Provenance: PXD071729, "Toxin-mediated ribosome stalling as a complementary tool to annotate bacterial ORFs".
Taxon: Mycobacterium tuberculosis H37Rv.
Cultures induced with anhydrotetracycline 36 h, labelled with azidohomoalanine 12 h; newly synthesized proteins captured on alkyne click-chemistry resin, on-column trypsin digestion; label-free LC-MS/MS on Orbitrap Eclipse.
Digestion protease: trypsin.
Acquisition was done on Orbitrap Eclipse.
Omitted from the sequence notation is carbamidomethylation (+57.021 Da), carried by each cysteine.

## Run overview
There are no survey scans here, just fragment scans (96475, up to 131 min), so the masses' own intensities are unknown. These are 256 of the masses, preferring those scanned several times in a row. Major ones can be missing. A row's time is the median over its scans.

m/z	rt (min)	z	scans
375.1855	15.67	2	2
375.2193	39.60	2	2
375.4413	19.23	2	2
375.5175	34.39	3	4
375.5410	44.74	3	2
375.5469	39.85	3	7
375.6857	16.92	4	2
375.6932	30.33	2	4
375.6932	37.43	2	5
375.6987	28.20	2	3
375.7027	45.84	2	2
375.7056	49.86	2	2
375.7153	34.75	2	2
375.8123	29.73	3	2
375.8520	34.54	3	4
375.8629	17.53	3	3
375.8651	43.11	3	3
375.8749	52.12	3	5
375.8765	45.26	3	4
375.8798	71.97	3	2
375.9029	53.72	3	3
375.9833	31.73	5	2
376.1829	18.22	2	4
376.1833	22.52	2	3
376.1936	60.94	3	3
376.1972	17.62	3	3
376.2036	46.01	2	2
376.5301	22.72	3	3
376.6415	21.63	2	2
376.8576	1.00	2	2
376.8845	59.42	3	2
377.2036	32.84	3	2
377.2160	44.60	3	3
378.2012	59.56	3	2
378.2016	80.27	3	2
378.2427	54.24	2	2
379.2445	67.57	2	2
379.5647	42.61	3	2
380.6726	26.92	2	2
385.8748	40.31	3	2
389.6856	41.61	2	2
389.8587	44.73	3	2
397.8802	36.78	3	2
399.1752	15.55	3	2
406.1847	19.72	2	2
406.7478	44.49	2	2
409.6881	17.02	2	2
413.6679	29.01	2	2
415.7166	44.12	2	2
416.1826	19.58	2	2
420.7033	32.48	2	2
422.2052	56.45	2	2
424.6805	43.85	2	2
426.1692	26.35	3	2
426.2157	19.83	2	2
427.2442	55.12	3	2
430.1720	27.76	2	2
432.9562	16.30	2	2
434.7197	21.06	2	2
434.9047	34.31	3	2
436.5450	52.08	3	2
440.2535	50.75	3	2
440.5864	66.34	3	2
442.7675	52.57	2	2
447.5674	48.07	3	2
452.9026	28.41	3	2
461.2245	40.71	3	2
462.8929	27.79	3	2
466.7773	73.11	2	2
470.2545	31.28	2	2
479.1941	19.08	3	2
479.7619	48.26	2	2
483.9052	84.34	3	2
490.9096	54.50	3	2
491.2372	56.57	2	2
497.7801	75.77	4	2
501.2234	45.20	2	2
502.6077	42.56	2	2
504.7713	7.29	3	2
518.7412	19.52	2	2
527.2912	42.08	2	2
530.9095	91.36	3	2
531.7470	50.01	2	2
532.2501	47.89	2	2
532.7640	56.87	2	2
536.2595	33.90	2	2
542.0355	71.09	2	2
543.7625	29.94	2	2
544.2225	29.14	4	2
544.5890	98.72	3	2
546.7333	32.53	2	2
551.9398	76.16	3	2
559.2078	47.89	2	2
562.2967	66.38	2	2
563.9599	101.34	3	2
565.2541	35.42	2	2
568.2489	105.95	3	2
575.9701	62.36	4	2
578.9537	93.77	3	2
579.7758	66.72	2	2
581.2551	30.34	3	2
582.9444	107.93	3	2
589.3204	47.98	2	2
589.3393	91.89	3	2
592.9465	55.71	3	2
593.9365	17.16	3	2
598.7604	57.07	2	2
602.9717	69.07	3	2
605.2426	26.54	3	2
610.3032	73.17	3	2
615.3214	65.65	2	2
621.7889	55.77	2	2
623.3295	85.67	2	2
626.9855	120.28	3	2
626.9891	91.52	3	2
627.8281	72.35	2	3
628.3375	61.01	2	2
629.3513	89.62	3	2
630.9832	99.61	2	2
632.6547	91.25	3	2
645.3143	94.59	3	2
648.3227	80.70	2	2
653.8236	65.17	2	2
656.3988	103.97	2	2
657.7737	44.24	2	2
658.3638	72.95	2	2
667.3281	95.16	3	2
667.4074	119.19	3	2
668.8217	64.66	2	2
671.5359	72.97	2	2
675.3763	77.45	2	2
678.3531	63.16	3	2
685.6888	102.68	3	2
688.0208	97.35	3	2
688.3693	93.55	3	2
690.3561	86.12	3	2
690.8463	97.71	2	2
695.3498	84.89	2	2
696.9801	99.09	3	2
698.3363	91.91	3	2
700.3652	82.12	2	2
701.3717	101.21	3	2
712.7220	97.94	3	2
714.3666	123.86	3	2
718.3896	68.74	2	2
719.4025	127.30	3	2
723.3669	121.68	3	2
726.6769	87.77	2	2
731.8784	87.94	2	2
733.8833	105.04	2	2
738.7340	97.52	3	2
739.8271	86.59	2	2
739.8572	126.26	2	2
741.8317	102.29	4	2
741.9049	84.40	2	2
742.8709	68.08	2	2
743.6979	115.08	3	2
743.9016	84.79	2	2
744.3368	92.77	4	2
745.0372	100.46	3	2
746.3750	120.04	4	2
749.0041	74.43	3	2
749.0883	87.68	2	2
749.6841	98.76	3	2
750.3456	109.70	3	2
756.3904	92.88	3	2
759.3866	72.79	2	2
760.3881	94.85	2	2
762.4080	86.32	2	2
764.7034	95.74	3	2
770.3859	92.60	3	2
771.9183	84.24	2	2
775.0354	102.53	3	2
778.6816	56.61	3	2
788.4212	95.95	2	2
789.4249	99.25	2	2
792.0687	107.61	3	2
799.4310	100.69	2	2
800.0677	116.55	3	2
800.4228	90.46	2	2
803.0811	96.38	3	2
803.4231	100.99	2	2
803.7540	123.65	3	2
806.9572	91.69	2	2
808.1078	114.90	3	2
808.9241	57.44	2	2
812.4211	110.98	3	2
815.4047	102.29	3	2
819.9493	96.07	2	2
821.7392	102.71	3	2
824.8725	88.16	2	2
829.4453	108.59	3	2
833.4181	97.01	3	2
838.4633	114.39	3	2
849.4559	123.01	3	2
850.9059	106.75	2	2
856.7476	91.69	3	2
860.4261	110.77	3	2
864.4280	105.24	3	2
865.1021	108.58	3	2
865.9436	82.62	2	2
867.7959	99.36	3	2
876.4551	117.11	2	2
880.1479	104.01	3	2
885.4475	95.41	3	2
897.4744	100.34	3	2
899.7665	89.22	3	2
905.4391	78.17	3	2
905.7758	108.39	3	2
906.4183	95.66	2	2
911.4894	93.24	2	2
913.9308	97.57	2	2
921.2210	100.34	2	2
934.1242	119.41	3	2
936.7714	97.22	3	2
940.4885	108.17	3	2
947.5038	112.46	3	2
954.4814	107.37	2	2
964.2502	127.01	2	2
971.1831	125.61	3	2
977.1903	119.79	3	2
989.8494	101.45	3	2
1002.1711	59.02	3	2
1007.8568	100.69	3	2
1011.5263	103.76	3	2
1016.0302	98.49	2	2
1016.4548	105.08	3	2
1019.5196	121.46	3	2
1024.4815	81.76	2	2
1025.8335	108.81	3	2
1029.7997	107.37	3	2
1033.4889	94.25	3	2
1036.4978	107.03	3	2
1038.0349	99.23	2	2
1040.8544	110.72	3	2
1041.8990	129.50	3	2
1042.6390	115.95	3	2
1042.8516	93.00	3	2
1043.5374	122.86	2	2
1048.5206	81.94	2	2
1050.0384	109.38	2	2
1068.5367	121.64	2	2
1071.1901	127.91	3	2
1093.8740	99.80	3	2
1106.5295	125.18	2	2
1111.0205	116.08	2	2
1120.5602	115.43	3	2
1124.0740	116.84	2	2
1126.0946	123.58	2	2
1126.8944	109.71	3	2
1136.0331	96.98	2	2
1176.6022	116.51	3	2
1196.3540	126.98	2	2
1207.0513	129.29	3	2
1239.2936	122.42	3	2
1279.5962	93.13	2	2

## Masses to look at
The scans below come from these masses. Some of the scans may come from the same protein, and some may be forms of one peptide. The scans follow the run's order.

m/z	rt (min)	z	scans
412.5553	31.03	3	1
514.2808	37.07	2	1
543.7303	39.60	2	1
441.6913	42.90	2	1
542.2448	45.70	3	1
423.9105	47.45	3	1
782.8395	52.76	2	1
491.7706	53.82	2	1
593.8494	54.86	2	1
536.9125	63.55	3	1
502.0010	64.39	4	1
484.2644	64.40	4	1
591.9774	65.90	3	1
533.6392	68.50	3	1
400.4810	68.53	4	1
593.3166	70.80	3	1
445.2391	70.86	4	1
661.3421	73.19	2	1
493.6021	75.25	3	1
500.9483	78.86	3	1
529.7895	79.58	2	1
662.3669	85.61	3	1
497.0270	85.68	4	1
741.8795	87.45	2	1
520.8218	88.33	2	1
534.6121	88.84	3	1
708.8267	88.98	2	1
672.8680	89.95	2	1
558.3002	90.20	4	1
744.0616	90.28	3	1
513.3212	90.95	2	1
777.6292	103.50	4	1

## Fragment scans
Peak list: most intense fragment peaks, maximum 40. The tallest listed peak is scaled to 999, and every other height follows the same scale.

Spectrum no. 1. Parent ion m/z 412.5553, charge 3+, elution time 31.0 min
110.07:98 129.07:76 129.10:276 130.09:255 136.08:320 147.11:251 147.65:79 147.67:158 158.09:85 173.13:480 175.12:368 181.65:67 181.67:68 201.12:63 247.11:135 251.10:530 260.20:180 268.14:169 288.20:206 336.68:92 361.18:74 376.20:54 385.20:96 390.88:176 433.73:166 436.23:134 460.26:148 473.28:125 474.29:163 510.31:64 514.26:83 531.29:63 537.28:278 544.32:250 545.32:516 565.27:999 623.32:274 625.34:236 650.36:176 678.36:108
Best candidate: GAQIPPPDERR
P(correct): 0.90
Interpreted peaks: {"129.07": "b2+", "158.09": "y1-NH3+", "175.12": "y1+", "336.68": "y5++", "376.20": "y6-H2O++", "385.20": "y6++", "433.73": "y7++"}

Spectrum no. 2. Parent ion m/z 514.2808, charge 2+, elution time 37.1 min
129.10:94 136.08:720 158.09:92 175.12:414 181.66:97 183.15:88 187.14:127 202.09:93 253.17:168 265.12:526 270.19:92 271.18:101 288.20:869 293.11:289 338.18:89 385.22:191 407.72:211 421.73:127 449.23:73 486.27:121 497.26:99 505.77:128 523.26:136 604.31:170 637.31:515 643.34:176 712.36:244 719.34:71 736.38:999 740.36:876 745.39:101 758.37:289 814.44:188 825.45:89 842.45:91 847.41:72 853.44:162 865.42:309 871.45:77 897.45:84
Best candidate: LRDEPELR
P(correct): 0.98
Interpreted peaks: {"158.09": "y1-NH3+", "175.12": "y1+", "253.17": "b2-NH3+", "270.19": "b2+", "271.18": "y2-NH3+", "288.20": "y2+", "385.22": "b3+", "449.23": "y7-NH3++", "505.77": "prec-NH3++", "643.34": "y5+", "712.36": "a6+", "740.36": "b6+", "758.37": "y6+", "825.45": "a7+", "853.44": "b7+", "897.45": "y7-NH3+"}
Likely co-fragmented peptide: YEVNNAYR [z=2] - b2+ 293.11, y2+ 338.18, y4+ 523.26, y5+ 637.31, y6+ 736.38, y7+ 865.42

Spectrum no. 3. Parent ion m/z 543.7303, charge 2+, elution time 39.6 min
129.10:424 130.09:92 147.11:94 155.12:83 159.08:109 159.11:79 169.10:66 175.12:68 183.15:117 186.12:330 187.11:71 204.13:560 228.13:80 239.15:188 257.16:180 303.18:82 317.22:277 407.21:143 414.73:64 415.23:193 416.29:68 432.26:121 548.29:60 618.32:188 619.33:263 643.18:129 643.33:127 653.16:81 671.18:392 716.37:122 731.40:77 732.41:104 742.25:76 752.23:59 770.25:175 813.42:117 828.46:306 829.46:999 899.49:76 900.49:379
Best candidate: DAESDEVLGK with an aluminium ion in place of three protons (+23.958 Da); the site is not settled
P(correct): 0.40
Interpreted peaks: {"129.10": "y1-H2O+", "130.09": "y1-NH3+", "147.11": "y1+", "159.08": "a2+", "186.12": "y2-H2O+", "187.11": "y2-NH3+", "204.13": "y2+", "317.22": "y3+", "416.29": "y4+", "643.18": "a6+", "643.33": "y6-NH3+", "653.16": "b6-H2O+", "671.18": "b6+", "742.25": "a7+", "752.23": "b7-H2O+", "770.25": "b7+"}

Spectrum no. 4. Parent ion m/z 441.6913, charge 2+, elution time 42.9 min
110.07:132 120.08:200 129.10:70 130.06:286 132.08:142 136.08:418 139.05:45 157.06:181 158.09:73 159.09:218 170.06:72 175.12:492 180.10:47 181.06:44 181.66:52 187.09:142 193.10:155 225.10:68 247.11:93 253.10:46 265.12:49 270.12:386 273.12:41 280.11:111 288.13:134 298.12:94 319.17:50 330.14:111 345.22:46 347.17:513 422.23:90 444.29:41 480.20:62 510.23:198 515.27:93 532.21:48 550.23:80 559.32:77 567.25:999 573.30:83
Best candidate: EWGYGDR
P(correct): 0.99
Interpreted peaks: {"136.08": "imm. Y", "158.09": "y1-NH3+", "159.09": "imm. W", "175.12": "y1+", "247.11": "y4-NH3++", "273.12": "y2-NH3+", "288.13": "a2+", "298.12": "b2-H2O+", "330.14": "y3-NH3+", "347.17": "y3+", "510.23": "y4+", "550.23": "y5-NH3+", "567.25": "y5+"}

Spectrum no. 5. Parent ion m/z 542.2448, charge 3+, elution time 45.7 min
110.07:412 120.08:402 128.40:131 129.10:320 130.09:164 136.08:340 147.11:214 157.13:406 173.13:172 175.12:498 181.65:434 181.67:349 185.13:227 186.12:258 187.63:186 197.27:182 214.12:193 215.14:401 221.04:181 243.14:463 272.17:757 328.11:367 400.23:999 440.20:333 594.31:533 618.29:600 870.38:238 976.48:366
Best candidate: IEM(ox)PDDWQGHPQR
P(correct): 0.90
Interpreted peaks: {"110.07": "imm. H", "175.12": "y1+", "215.14": "a2+", "243.14": "b2+", "328.11": "int(PDD)", "400.23": "y3+", "594.31": "y5+", "618.29": "y10++"}

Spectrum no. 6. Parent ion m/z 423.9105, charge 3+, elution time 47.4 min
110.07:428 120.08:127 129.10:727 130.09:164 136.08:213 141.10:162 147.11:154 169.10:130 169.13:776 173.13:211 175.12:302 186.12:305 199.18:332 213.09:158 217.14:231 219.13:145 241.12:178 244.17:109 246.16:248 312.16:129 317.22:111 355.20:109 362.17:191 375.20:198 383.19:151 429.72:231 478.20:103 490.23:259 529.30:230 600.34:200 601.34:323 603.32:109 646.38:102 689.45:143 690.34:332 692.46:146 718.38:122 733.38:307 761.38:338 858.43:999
Best candidate: LLGKPASIDEAR
P(correct): 0.99
Interpreted peaks: {"175.12": "y1+", "199.18": "a2+", "246.16": "y2+", "375.20": "y3+", "429.72": "y8++", "490.23": "y4+", "690.34": "y6+", "761.38": "y7+", "858.43": "y8+"}

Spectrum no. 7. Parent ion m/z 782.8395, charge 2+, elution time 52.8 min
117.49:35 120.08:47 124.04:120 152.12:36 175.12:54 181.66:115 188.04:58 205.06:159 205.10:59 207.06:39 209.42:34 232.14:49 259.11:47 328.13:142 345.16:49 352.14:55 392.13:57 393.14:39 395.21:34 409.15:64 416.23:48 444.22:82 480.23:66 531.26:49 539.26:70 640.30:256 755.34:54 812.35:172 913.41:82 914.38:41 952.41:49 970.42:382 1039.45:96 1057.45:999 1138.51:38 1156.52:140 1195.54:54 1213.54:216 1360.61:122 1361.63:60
Best candidate: GM(ox)FGVSGTGDTSGYGR
P(correct): 0.99
Interpreted peaks: {"120.08": "imm. F", "175.12": "y1+", "205.06": "b2+", "205.10": "int(FG)", "232.14": "y2+", "345.16": "b4-CH4SO+", "352.14": "b3+", "395.21": "y3+", "409.15": "b4+", "444.22": "b5-CH4SO+", "531.26": "b6-CH4SO+", "539.26": "y5+", "640.30": "y6+", "812.35": "y8+", "913.41": "y9+", "952.41": "y10-H2O+", "970.42": "y10+", "1039.45": "y11-H2O+", "1057.45": "y11+", "1138.51": "y12-H2O+", "1156.52": "y12+", "1195.54": "y13-H2O+", "1213.54": "y13+", "1360.61": "y14+"}

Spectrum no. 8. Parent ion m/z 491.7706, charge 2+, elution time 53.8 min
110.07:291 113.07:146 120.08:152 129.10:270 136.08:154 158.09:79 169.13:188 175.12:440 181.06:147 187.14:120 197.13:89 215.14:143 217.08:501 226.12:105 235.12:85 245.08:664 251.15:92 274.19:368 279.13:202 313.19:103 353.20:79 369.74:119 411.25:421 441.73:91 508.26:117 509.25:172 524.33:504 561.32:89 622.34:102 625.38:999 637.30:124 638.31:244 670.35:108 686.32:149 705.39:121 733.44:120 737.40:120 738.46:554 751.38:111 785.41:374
Best candidate: DELTLHVR
P(correct): 0.99
Interpreted peaks: {"110.07": "imm. H", "158.09": "y1-NH3+", "175.12": "y1+", "187.14": "int(LT-CO)", "197.13": "int(LT-H2O)", "215.14": "int(LT)", "217.08": "a2+", "245.08": "b2+", "251.15": "int(LH)", "274.19": "y2+", "313.19": "y5++", "369.74": "y6++", "411.25": "y3+", "524.33": "y4+", "625.38": "y5+", "738.46": "y6+"}

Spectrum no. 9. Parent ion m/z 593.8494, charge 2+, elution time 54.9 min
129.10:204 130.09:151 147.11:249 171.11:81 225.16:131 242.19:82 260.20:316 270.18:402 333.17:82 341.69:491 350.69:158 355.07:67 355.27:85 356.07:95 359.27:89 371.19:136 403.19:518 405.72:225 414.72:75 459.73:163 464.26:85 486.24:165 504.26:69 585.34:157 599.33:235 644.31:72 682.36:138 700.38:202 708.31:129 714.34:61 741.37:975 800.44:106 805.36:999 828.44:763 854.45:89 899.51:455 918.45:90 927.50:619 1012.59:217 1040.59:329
Best candidate: RGGTNLTQVLK
P(correct): 0.99
Interpreted peaks: {"129.10": "y1-H2O+", "130.09": "y1-NH3+", "147.11": "y1+", "242.19": "y2-H2O+", "260.20": "y2+", "341.69": "b7-H2O++", "350.69": "b7++", "359.27": "y3+", "405.72": "b8-H2O++", "414.72": "b8++", "464.26": "b9++", "486.24": "b5+", "585.34": "prec-NH3++", "599.33": "b6+", "682.36": "b7-H2O+", "700.38": "b7+", "800.44": "a8+", "828.44": "b8+", "899.51": "a9+", "927.50": "b9+", "1012.59": "y10-H2O+", "1040.59": "b10+"}
Likely co-fragmented peptide: LGVLPGM(ox)GGSQR [z=2] - b2+ 171.11, b3+ 270.18, y5+ 504.26, y7+ 708.31, y8+ 805.36, y9+ 918.45

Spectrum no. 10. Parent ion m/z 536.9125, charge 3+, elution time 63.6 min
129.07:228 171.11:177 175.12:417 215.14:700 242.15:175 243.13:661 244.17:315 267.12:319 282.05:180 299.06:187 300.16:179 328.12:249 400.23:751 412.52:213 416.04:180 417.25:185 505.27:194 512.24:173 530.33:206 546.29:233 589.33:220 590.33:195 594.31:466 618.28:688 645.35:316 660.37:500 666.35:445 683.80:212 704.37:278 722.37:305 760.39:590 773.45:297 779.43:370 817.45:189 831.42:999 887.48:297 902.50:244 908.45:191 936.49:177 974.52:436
Relative to scan 5, the neutral mass is about 16.00 Da lighter. The peaks in common include that scan's b2+, y1+, y3+, y5+ and y10++.
Best candidate: IEMPDDWQGHPQR
P(correct): 0.99
Interpreted peaks: {"175.12": "y1+", "215.14": "a2+", "243.13": "b2+", "328.12": "int(PDD)", "400.23": "y3+", "412.52": "y10+++", "512.24": "y8++", "594.31": "y5+", "618.28": "y10++", "683.80": "y11++", "722.37": "y6+", "908.45": "y7+"}
Likely co-fragmented peptide: AGIADVEIER [z=2] - b2+ 129.07, b3+ 242.15, y3+ 417.25, y4+ 546.29, y5+ 645.35, y6+ 760.39, y7+ 831.42

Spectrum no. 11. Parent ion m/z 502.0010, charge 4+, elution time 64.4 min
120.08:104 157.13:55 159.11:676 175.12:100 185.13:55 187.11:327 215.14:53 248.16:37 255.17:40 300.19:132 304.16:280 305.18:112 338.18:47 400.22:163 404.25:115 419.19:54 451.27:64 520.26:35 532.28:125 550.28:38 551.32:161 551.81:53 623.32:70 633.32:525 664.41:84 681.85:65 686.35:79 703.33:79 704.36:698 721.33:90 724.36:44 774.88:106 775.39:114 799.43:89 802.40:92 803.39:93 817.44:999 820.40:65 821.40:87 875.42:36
Best candidate: LEDVGEHRPTFTGDIYR
P(correct): 0.90
Interpreted peaks: {"120.08": "imm. F", "175.12": "y1+", "215.14": "a2+", "338.18": "y2+", "451.27": "y3+", "623.32": "y5+", "681.85": "y11++", "724.36": "y6+", "774.88": "y13++", "775.39": "y13++ M+1"}
Likely co-fragmented peptide: SVLATLDER [z=2] - b2+ 187.11, b3+ 300.19, y2+ 304.16, y3+ 419.19, y4+ 532.28, y5+ 633.32, y6+ 704.36, y7+ 817.44

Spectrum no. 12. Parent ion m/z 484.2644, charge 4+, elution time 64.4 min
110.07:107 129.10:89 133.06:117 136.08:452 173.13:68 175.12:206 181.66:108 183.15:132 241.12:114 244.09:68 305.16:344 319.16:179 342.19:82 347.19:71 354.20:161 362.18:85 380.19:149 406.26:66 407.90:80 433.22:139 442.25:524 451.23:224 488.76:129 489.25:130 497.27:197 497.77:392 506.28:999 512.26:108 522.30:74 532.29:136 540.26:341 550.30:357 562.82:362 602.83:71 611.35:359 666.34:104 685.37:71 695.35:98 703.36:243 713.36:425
Best candidate: ELHAVYPLQSITHNRR
P(correct): 0.99
Interpreted peaks: {"110.07": "imm. H", "136.08": "imm. Y", "175.12": "y1+", "342.19": "y5++", "362.18": "b3-H2O+", "380.19": "b3+", "407.90": "y10+++", "433.22": "b4-H2O+", "442.25": "y7++", "451.23": "b4+", "497.27": "b13+++", "497.77": "y8-NH3++", "506.28": "y8++", "522.30": "a5+", "532.29": "b5-H2O+", "550.30": "b5+", "562.82": "y9++", "602.83": "y10-NH3++", "611.35": "y10++", "666.34": "y5-NH3+", "685.37": "a6+", "695.35": "b6-H2O+", "713.36": "b6+"}

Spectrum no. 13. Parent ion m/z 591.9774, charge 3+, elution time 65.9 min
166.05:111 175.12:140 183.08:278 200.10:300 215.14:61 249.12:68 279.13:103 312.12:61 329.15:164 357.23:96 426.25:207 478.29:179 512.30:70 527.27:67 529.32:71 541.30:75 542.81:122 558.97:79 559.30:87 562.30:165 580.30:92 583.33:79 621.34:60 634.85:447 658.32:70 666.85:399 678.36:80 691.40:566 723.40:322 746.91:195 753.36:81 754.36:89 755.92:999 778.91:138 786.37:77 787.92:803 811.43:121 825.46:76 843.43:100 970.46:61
Best candidate: AQEIM(ox)TELEIAPTRR
P(correct): 0.99
Interpreted peaks: {"175.12": "y1+", "183.08": "b2-NH3+", "200.10": "b2+", "312.12": "b3-NH3+", "329.15": "b3+", "357.23": "y6++", "426.25": "int(APTR)", "478.29": "y8++", "512.30": "y4-NH3+", "529.32": "y4+", "542.81": "y9++", "583.33": "y5-NH3+", "634.85": "y11-CH4SO++", "666.85": "y11++", "691.40": "y12-CH4SO++", "723.40": "y12++", "755.92": "y13-CH4SO++", "778.91": "y13-H2O++", "787.92": "y13++", "825.46": "y7-NH3+", "843.43": "y14-NH3++"}

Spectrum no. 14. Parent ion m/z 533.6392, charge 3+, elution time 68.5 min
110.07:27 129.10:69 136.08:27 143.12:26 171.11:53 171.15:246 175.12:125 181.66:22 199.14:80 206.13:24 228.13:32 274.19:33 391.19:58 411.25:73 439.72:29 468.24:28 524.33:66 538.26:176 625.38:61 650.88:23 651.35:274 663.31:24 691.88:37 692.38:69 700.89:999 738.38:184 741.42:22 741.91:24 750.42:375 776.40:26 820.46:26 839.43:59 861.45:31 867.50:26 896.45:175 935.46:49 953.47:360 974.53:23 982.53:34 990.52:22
Against scan 8, this peptide measures about 616.37 Da heavier. The peaks in common include that scan's y1+, y2+, y3+, y4+ and y5+. Shifted by that mass: scan 8's b2+ to 861.45 (b7+ here).
Best candidate: VVVYRDELTLHVR
P(correct): 0.99
Interpreted peaks: {"110.07": "imm. H", "136.08": "imm. Y", "171.15": "a2+", "175.12": "y1+", "199.14": "b2+", "206.13": "y3++", "274.19": "y2+", "411.25": "y3+", "524.33": "y4+", "625.38": "y5+", "651.35": "y10++", "691.88": "y11-H2O++", "692.38": "y11-NH3++", "700.89": "y11++", "741.42": "y12-H2O++", "741.91": "y12-NH3++", "750.42": "y12++", "861.45": "b7+", "867.50": "y7+", "974.53": "b8+", "982.53": "y8+"}
Likely co-fragmented peptide: LGGTSLFTDR [z=2] - b2+ 171.11, b3+ 228.13, y3+ 391.19, y4+ 538.26, y6+ 738.38, y7+ 839.43, y8+ 896.45, y9+ 953.47

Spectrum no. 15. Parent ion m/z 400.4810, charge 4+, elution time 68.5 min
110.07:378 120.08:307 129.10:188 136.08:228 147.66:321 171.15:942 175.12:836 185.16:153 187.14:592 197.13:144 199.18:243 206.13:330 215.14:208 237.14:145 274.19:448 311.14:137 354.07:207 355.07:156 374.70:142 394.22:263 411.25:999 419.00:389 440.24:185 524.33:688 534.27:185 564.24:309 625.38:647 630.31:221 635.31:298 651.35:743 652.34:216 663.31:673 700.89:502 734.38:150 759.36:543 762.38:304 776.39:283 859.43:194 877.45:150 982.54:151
The same neutral mass as scan 14, at another charge and at about the same time. The peaks in common include that scan's y2+, y3+, y3++, y4+, y5+, y8+, y10++ and y11++.
Best candidate: VVVYRDELTLHVR
P(correct): 0.99
Interpreted peaks: {"110.07": "imm. H", "136.08": "imm. Y", "171.15": "a2+", "175.12": "y1+", "187.14": "int(LT-CO)", "197.13": "int(LT-H2O)", "206.13": "y3++", "215.14": "int(LT)", "237.14": "int(HV)", "274.19": "y2+", "394.22": "y3-NH3+", "411.25": "y3+", "524.33": "y4+", "534.27": "int(VYRD)", "564.24": "int(YRDE)", "625.38": "y5+", "651.35": "y10++", "700.89": "y11++", "982.54": "y8+"}

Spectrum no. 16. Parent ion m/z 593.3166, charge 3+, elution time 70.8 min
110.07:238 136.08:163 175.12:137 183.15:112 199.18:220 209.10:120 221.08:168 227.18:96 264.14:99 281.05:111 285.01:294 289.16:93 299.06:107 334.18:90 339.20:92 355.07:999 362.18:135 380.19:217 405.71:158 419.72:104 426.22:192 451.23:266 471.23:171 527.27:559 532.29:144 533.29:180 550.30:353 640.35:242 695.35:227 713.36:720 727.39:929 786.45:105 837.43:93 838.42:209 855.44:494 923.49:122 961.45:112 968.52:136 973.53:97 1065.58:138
Compared with scan 12, the neutral mass is about 156.10 Da lighter. The peaks in common include scan 12's b3+, b4+, b5+, b6+ and y1+. Shifted by that mass, divided by the ion's charge: scan 12's y5++ to 264.14 (y4++ here), y10++ to 533.29 (y9++ here).
Best candidate: ELHAVYPLQSITHNR
P(correct): 0.99
Interpreted peaks: {"110.07": "imm. H", "136.08": "imm. Y", "175.12": "y1+", "209.10": "int(HA)", "264.14": "y4++", "289.16": "y2+", "339.20": "int(PLQ)", "362.18": "b3-H2O+", "380.19": "b3+", "405.71": "b7++", "419.72": "y7-NH3++", "426.22": "y3+", "451.23": "b4+", "471.23": "int(HAVY)", "527.27": "y4+", "532.29": "b5-H2O+", "533.29": "y9++", "550.30": "b5+", "640.35": "y5+", "695.35": "b6-H2O+", "713.36": "b6+", "727.39": "y6+", "837.43": "y7-H2O+", "838.42": "y7-NH3+", "855.44": "y7+", "923.49": "b8+", "968.52": "y8+", "1065.58": "y9+"}

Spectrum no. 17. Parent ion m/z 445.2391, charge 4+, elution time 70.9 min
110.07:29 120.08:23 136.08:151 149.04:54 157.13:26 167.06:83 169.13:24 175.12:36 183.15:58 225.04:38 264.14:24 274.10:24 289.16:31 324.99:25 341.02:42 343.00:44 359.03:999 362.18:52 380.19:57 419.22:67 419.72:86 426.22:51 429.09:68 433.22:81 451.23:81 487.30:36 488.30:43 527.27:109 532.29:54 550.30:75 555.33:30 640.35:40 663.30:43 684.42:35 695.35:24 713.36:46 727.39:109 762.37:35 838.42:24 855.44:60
The same neutral mass as scan 16, at another charge and at about the same time. Recurring here: scan 16's y1+, y2+, y3+, y4+, y4++, y5+, y6+ and y7+.
Best candidate: ELHAVYPLQSITHNR
P(correct): 0.99
Interpreted peaks: {"110.07": "imm. H", "136.08": "imm. Y", "175.12": "y1+", "264.14": "y4++", "289.16": "y2+", "362.18": "b3-H2O+", "380.19": "b3+", "419.22": "y7-H2O++", "419.72": "y7-NH3++", "426.22": "y3+", "433.22": "b4-H2O+", "451.23": "b4+", "527.27": "y4+", "532.29": "b5-H2O+", "550.30": "b5+", "640.35": "y5+", "695.35": "b6-H2O+", "713.36": "b6+", "727.39": "y6+", "838.42": "y7-NH3+", "855.44": "y7+"}

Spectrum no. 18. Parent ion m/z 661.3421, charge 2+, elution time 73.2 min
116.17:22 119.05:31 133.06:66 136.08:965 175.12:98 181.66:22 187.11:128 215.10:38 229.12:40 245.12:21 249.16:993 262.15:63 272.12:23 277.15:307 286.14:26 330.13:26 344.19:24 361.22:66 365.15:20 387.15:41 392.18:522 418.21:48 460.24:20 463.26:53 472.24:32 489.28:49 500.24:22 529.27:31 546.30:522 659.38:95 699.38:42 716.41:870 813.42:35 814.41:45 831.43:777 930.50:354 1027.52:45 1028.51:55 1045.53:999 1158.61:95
Best candidate: YLDVDGIGQVSR
P(correct): 0.99
Interpreted peaks: {"136.08": "imm. Y", "175.12": "y1+", "187.11": "int(VS)", "215.10": "int(DV)", "229.12": "int(LD)", "245.12": "y2-NH3+", "249.16": "a2+", "262.15": "y2+", "272.12": "int(VDG)", "277.15": "b2+", "286.14": "int(DGI)", "330.13": "int(DVD)", "344.19": "y3-NH3+", "361.22": "y3+", "387.15": "int(DVDG)", "392.18": "b3+", "489.28": "y4+", "529.27": "y5-NH3+", "546.30": "y5+", "659.38": "y6+", "699.38": "y7-NH3+", "716.41": "y7+", "813.42": "y8-H2O+", "814.41": "y8-NH3+", "831.43": "y8+", "930.50": "y9+", "1027.52": "y10-H2O+", "1028.51": "y10-NH3+", "1045.53": "y10+", "1158.61": "y11+"}

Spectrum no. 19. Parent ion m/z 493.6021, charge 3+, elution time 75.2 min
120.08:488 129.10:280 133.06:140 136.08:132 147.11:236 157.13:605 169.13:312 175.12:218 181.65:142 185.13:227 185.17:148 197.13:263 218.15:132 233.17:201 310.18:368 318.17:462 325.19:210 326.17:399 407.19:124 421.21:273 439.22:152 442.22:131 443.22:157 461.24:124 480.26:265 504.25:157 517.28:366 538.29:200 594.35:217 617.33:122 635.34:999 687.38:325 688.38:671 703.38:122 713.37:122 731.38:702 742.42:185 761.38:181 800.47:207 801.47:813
Best candidate: KDYPLGGIPVEYK
P(correct): 0.99
Interpreted peaks: {"129.10": "y1-H2O+", "136.08": "imm. Y", "147.11": "y1+", "310.18": "y2+", "318.17": "y5++", "325.19": "int(PLGG)", "326.17": "int(PVE)", "407.19": "b3+", "421.21": "y3-H2O+", "439.22": "y3+", "504.25": "b4+", "538.29": "y4+", "617.33": "b5+", "635.34": "y5+", "703.38": "a7+", "713.37": "b7-H2O+", "731.38": "b7+"}

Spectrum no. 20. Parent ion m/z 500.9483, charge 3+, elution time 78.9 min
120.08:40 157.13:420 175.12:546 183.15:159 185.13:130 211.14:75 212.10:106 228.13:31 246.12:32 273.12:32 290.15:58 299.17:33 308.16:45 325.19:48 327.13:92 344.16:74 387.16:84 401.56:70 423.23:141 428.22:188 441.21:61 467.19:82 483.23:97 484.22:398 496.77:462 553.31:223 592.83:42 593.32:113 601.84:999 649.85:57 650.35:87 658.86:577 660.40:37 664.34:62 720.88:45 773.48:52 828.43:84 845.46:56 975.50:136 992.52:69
Best candidate: ALNPLFGTENLRR
P(correct): 0.99
Interpreted peaks: {"120.08": "imm. F", "157.13": "a2+", "175.12": "y1+", "183.15": "int(PL-CO)", "185.13": "b2+", "211.14": "int(PL)", "212.10": "int(NP)", "228.13": "int(LN)", "299.17": "b3+", "325.19": "int(LNP)", "401.56": "y10+++", "423.23": "y7++", "496.77": "y8++", "553.31": "y9++", "592.83": "y10-H2O++", "593.32": "y10-NH3++", "601.84": "y10++", "649.85": "y11-H2O++", "650.35": "y11-NH3++", "658.86": "y11++", "828.43": "y7-NH3+", "845.46": "y7+", "975.50": "y8-NH3+", "992.52": "y8+"}

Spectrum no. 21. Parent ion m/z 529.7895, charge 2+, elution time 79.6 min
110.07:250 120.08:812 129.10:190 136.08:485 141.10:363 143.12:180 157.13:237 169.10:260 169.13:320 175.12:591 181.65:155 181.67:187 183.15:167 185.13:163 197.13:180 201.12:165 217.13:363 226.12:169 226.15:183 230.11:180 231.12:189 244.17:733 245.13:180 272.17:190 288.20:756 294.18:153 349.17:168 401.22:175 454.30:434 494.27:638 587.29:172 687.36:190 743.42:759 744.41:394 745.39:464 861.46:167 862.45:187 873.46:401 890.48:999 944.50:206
Best candidate: APFGTMPLPK
P(correct): 0.99
Interpreted peaks: {"120.08": "imm. F", "129.10": "y1-H2O+", "141.10": "a2+", "169.10": "b2+", "217.13": "int(PF-CO)", "226.15": "y2-H2O+", "244.17": "y2+", "245.13": "int(PF)", "454.30": "y4+", "494.27": "y9++", "743.42": "y7+", "873.46": "y8-NH3+", "890.48": "y8+"}

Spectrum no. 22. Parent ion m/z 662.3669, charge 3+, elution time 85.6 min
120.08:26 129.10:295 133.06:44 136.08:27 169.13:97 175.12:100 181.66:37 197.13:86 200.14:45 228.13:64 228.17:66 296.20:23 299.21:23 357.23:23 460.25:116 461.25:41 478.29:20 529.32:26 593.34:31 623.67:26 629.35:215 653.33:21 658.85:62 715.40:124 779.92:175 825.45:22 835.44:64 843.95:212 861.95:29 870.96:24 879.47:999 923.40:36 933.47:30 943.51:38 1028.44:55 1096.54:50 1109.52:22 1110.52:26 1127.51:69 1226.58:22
Relative to scan 13, the neutral mass is about 211.17 Da heavier. Shared peaks include that scan's y1+, y4+, y6++ and y8++.
Best candidate: VKAQEIMTELEIAPTRR
P(correct): 0.99
Interpreted peaks: {"175.12": "y1+", "200.14": "int(KA)", "228.17": "b2+", "299.21": "b3+", "357.23": "y6++", "478.29": "y8++", "529.32": "y4+", "593.34": "y10++", "629.35": "y16+++", "658.85": "y11++", "715.40": "y12++", "779.92": "y13++", "835.44": "y14-NH3++", "843.95": "y14++", "870.96": "y15-NH3++", "879.47": "y15++", "943.51": "y16++"}

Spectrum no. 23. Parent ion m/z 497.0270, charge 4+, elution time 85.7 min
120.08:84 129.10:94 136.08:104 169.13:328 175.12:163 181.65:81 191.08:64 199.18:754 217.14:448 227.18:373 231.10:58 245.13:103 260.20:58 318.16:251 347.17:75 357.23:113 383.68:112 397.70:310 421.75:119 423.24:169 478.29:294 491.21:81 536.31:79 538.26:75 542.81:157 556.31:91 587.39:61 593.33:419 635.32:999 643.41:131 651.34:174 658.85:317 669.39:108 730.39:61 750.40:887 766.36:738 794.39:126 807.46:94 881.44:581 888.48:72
The same neutral mass as scan 22, at another charge and at about the same time. Recurring here: scan 22's y1+, y6++, y8++, y10++ and y11++.
Best candidate: VKAQEIMTELEIAPTRR
P(correct): 0.99
Interpreted peaks: {"175.12": "y1+", "357.23": "y6++", "421.75": "y7++", "478.29": "y8++", "542.81": "y9++", "556.31": "b5+", "593.33": "y10++", "658.85": "y11++", "669.39": "b6+"}
Likely co-fragmented peptide: IMVDEFIK [z=2] - b2+ 245.13, y2+ 260.20, y4+ 536.31, y5+ 651.34, y6+ 750.40, y7+ 881.44

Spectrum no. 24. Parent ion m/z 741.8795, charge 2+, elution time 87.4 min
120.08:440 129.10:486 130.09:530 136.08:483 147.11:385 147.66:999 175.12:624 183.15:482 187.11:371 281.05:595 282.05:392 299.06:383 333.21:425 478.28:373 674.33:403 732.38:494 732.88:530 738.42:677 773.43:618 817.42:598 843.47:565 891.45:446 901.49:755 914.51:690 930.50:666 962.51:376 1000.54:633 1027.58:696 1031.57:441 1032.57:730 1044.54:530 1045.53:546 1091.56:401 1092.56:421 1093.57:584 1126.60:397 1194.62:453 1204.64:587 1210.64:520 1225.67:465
Best candidate: no reliable match

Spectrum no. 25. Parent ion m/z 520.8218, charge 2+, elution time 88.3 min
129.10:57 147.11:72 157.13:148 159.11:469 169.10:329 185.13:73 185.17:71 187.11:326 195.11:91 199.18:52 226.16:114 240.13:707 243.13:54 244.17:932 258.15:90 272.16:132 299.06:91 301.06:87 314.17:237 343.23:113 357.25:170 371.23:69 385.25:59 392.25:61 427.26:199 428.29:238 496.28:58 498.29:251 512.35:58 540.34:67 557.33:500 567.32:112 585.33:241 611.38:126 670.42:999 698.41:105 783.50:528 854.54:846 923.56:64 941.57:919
Best candidate: VSALLEALPK
P(correct): 0.99
Interpreted peaks: {"129.10": "y1-H2O+", "147.11": "y1+", "157.13": "int(AL-CO)", "159.11": "a2+", "169.10": "b2-H2O+", "185.13": "int(AL)", "187.11": "b2+", "226.16": "y2-H2O+", "240.13": "b3-H2O+", "243.13": "int(LE)", "244.17": "y2+", "258.15": "b3+", "272.16": "int(SAL)", "314.17": "int(LEA)", "343.23": "a4+", "357.25": "y3+", "371.23": "b4+", "385.25": "int(SALL)", "392.25": "y7++", "427.26": "int(ALLE)", "428.29": "y4+", "557.33": "y5+", "670.42": "y6+", "783.50": "y7+", "854.54": "y8+", "923.56": "y9-H2O+", "941.57": "y9+"}

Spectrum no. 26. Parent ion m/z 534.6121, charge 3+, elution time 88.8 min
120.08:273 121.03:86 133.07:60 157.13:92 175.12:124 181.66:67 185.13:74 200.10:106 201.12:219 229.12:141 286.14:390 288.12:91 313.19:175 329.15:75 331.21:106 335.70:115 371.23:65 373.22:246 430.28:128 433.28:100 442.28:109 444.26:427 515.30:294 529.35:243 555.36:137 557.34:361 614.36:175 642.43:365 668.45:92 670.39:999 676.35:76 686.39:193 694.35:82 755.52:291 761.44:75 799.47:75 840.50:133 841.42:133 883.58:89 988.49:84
Against scan 13, this peptide measures about 172.10 Da lighter. Recurring here: scan 13's b2+, b3+ and y1+.
Best candidate: AQEIMTELEIAPTR
P(correct): 0.99
Interpreted peaks: {"175.12": "y1+", "200.10": "b2+", "329.15": "b3+", "373.22": "y3+", "444.26": "y4+", "557.34": "y5+", "686.39": "y6+", "799.47": "y7+"}
Likely co-fragmented peptide: HIAGVDTFFVATAPR [z=3] - y5+ 515.30, y6+ 614.36, b7+ 694.35, y7+ 761.44, b8+ 841.42, b9+ 988.49

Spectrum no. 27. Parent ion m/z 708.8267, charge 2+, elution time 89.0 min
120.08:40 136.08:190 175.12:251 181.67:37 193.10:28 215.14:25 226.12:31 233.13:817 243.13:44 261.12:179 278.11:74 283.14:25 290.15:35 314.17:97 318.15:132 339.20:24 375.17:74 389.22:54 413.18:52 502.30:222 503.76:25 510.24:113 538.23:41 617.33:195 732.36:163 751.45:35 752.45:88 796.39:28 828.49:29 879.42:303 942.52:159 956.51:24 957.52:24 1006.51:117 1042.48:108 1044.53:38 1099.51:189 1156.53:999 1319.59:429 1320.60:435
Best candidate: PYGGYFDDIVDR
P(correct): 0.99
Interpreted peaks: {"120.08": "imm. F", "136.08": "imm. Y", "175.12": "y1+", "233.13": "a2+", "261.12": "b2+", "278.11": "int(YGG)", "290.15": "y2+", "318.15": "b3+", "375.17": "b4+", "389.22": "y3+", "502.30": "y4+", "510.24": "a5+", "538.23": "b5+", "617.33": "y5+", "732.36": "y6+", "879.42": "y7+", "1042.48": "y8+", "1099.51": "y9+", "1156.53": "y10+", "1319.59": "y11+", "1320.60": "y11+ M+1"}

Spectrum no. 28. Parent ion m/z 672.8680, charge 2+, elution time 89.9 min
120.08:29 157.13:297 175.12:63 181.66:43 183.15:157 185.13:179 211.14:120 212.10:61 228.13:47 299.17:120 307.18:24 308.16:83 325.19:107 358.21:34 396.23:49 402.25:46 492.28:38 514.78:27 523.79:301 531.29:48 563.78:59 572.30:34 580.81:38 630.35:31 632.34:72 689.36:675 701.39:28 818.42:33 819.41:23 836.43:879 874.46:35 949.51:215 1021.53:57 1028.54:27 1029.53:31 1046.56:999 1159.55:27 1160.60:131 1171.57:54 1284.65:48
Compared with scan 20, the neutral mass is about 156.10 Da lighter. Recurring here: that scan's b2+, b3+ and y1+. Shifted by that mass, divided by the ion's charge: that scan's y7+ to 689.36 (y6+ here), y8+ to 836.43 (y7+ here), y10++ to 523.79 (y9++ here), y11++ to 580.81 (y10++ here).
Best candidate: ALNPLFGTENLR
P(correct): 0.99
Interpreted peaks: {"120.08": "imm. F", "157.13": "a2+", "175.12": "y1+", "183.15": "int(PL-CO)", "185.13": "b2+", "211.14": "int(PL)", "212.10": "int(NP)", "228.13": "int(LN)", "299.17": "b3+", "325.19": "int(LNP)", "358.21": "int(PLF)", "396.23": "b4+", "402.25": "y3+", "492.28": "b5-NH3+", "514.78": "y9-H2O++", "523.79": "y9++", "531.29": "y4+", "572.30": "y10-NH3++", "580.81": "y10++", "632.34": "y5+", "689.36": "y6+", "818.42": "y7-H2O+", "836.43": "y7+", "949.51": "y8+", "1028.54": "y9-H2O+", "1029.53": "y9-NH3+", "1046.56": "y9+", "1160.60": "y10+"}

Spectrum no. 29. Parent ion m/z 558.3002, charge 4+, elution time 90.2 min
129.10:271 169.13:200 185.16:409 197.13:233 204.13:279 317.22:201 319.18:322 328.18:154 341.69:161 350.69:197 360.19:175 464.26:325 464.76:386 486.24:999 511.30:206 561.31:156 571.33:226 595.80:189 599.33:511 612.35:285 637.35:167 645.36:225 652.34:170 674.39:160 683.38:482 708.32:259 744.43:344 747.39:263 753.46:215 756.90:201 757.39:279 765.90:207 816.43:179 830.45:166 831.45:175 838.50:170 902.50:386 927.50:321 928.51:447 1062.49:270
Compared with scan 9, this peptide measures about 1043.49 Da heavier. Recurring here: that scan's b5+, b6+, b7++, b9+ and b9++.
Best candidate: RGGTNLTQVLKDAESDEVLGK
P(correct): 0.90
Interpreted peaks: {"129.10": "y1-H2O+", "204.13": "y2+", "317.22": "y3+", "341.69": "b7-H2O++", "350.69": "b7++", "464.26": "b9++", "486.24": "b5+", "571.33": "a6+", "595.80": "y11++", "599.33": "b6+", "652.34": "y12++", "747.39": "y7+", "756.90": "y14-H2O++", "757.39": "y14-NH3++", "765.90": "y14++", "816.43": "y15++", "927.50": "b9+", "1062.49": "y10+"}
Likely co-fragmented peptide: VPVYTIAPFATGGLHK [z=3] - b2+ 197.13, y5+ 511.30, y6+ 612.35, y7+ 683.38, b7+ 744.43, y8+ 830.45

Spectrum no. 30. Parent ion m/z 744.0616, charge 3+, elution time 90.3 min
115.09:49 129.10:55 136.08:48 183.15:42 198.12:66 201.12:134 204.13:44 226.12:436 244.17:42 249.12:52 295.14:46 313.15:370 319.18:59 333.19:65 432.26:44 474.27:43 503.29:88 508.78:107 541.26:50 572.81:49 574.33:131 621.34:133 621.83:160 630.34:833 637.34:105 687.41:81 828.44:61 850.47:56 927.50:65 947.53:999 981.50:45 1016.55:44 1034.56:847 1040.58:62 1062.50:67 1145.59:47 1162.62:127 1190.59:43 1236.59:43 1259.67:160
The same neutral mass as scan 29, in a different charge state and at about the same time. The peaks in common include that scan's b9+, y2+ and y10+.
Best candidate: RGGTNLTQVLKDAESDEVLGK
P(correct): 0.90
Interpreted peaks: {"129.10": "y1-H2O+", "204.13": "y2+", "828.44": "b8+", "927.50": "b9+", "1040.58": "b10+", "1062.50": "y10+", "1190.59": "y11+"}
Likely co-fragmented peptide: DLPQSPYLAAVTGR [z=2] - y3+ 333.19, y4+ 432.26, y5+ 503.29, b5+ 541.26, y6+ 574.33, y7+ 687.41, y8+ 850.47, y9+ 947.53, y10+ 1034.56, y11+ 1162.62, y12+ 1259.67

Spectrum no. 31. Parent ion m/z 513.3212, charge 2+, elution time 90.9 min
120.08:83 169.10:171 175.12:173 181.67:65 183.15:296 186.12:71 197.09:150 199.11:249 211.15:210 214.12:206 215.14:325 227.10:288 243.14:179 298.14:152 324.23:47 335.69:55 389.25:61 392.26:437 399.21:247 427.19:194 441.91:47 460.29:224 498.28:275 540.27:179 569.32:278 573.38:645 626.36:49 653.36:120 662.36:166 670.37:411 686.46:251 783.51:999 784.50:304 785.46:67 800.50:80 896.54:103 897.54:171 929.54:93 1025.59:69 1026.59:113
Best candidate: IEPLLATLR
P(correct): 0.99
Interpreted peaks: {"175.12": "y1+", "215.14": "a2+", "243.14": "b2+", "324.23": "int(PLL)", "389.25": "y3+", "392.26": "y7++", "460.29": "y4+", "573.38": "y5+", "686.46": "y6+", "783.51": "y7+"}
Likely co-fragmented peptide: VNPEAELLTAVSHR [z=3] - b2+ 214.12, y3+ 399.21, y4+ 498.28, y5+ 569.32, y6+ 670.37, y8+ 896.54, y9+ 1025.59

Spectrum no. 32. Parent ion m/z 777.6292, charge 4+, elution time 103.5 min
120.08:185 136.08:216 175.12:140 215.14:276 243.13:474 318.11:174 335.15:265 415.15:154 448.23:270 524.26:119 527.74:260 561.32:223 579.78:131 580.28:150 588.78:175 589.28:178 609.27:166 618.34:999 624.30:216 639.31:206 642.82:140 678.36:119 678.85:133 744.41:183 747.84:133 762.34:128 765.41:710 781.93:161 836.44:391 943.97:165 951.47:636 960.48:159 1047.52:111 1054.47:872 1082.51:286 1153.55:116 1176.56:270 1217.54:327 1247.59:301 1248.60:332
Best candidate: LEVSAPDSDPHIPSLFAIYPTNDWHER via the M+1 peak
P(correct): 0.60
Interpreted peaks: {"120.08": "imm. F", "136.08": "imm. Y", "175.12": "y1+", "215.14": "a2+", "243.13": "b2+", "415.15": "int(PDSD)", "527.74": "y8++", "609.27": "y9++", "1054.47": "y8+", "1217.54": "y9+"}

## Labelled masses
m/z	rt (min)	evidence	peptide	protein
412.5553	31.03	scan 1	GAQIPPPDERR	nuoC
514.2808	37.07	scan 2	LRDEPELR	nuoC
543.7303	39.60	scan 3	DAESDEVLGK plus an aluminium ion in place of three protons (+23.958 Da), site not determined (only a guess)	mihF, if the peptide is right
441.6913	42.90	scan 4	EWGYGDR	Rv2298
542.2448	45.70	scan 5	IEM(ox)PDDWQGHPQR	nuoC
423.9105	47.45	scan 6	LLGKPASIDEAR	Rv3282
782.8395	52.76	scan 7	GM(ox)FGVSGTGDTSGYGR	nuoC
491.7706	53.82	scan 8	DELTLHVR	nuoC
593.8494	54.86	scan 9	RGGTNLTQVLK	mihF
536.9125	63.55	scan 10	IEMPDDWQGHPQR	nuoC
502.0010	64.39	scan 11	LEDVGEHRPTFTGDIYR	Uncharacterized protein (O06300)
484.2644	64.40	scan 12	ELHAVYPLQSITHNRR	nuoC
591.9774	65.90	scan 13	AQEIM(ox)TELEIAPTRR	mihF
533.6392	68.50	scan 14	VVVYRDELTLHVR	nuoC
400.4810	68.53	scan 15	VVVYRDELTLHVR	nuoC
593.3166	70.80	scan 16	ELHAVYPLQSITHNR	nuoC
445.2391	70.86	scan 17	ELHAVYPLQSITHNR	nuoC
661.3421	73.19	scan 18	YLDVDGIGQVSR	Rv2298
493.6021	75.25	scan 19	KDYPLGGIPVEYK	nuoC
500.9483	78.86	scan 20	ALNPLFGTENLRR	Rv2298
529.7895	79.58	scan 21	APFGTMPLPK	Uncharacterized protein (O06300)
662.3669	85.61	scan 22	VKAQEIMTELEIAPTRR	mihF
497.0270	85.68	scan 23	VKAQEIMTELEIAPTRR	mihF
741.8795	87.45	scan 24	unknown	-
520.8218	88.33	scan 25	VSALLEALPK	mihF
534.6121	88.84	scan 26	AQEIMTELEIAPTR	mihF
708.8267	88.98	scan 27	PYGGYFDDIVDR	nuoC
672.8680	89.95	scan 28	ALNPLFGTENLR	Rv2298
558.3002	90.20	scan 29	RGGTNLTQVLKDAESDEVLGK	mihF
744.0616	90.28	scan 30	RGGTNLTQVLKDAESDEVLGK	mihF
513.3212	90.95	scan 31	IEPLLATLR	Rv2298
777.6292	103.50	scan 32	LEVSAPDSDPHIPSLFAIYPTNDWHER via the M+1 peak (uncertain)	nuoC, if the peptide is right

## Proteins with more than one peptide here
- Scans 1, 2, 5, 7, 8, 10, 12, 14, 15, 16, 17, 19 and 27: 10 peptides of NADH-quinone oxidoreductase subunit C (nuoC, P9WJH3). These scans cover residues 26-41, 55-66, 85-97, 108-115, 134-149 and 197-233 of its 236 residues. Scan 32 may belong here too.
- Scans 4, 18, 20, 28 and 31: 5 peptides of Uncharacterized oxidoreductase Rv2298 (Rv2298, P9WQA7). These scans cover residues 3-14, 26-32 and 220-241 of its 323 residues.
- Scans 9, 13, 22, 23, 25, 26, 29 and 30: 6 peptides of Integration host factor (mihF, P71658). These scans cover residues 34-54, 57-66 and 70-86 of its 105 residues. Scan 3 may belong here too.
- Scans 11 and 21: 2 peptides of Uncharacterized protein (Rv0349, O06300). These scans cover residues 18-34 and 77-86 of its 219 residues.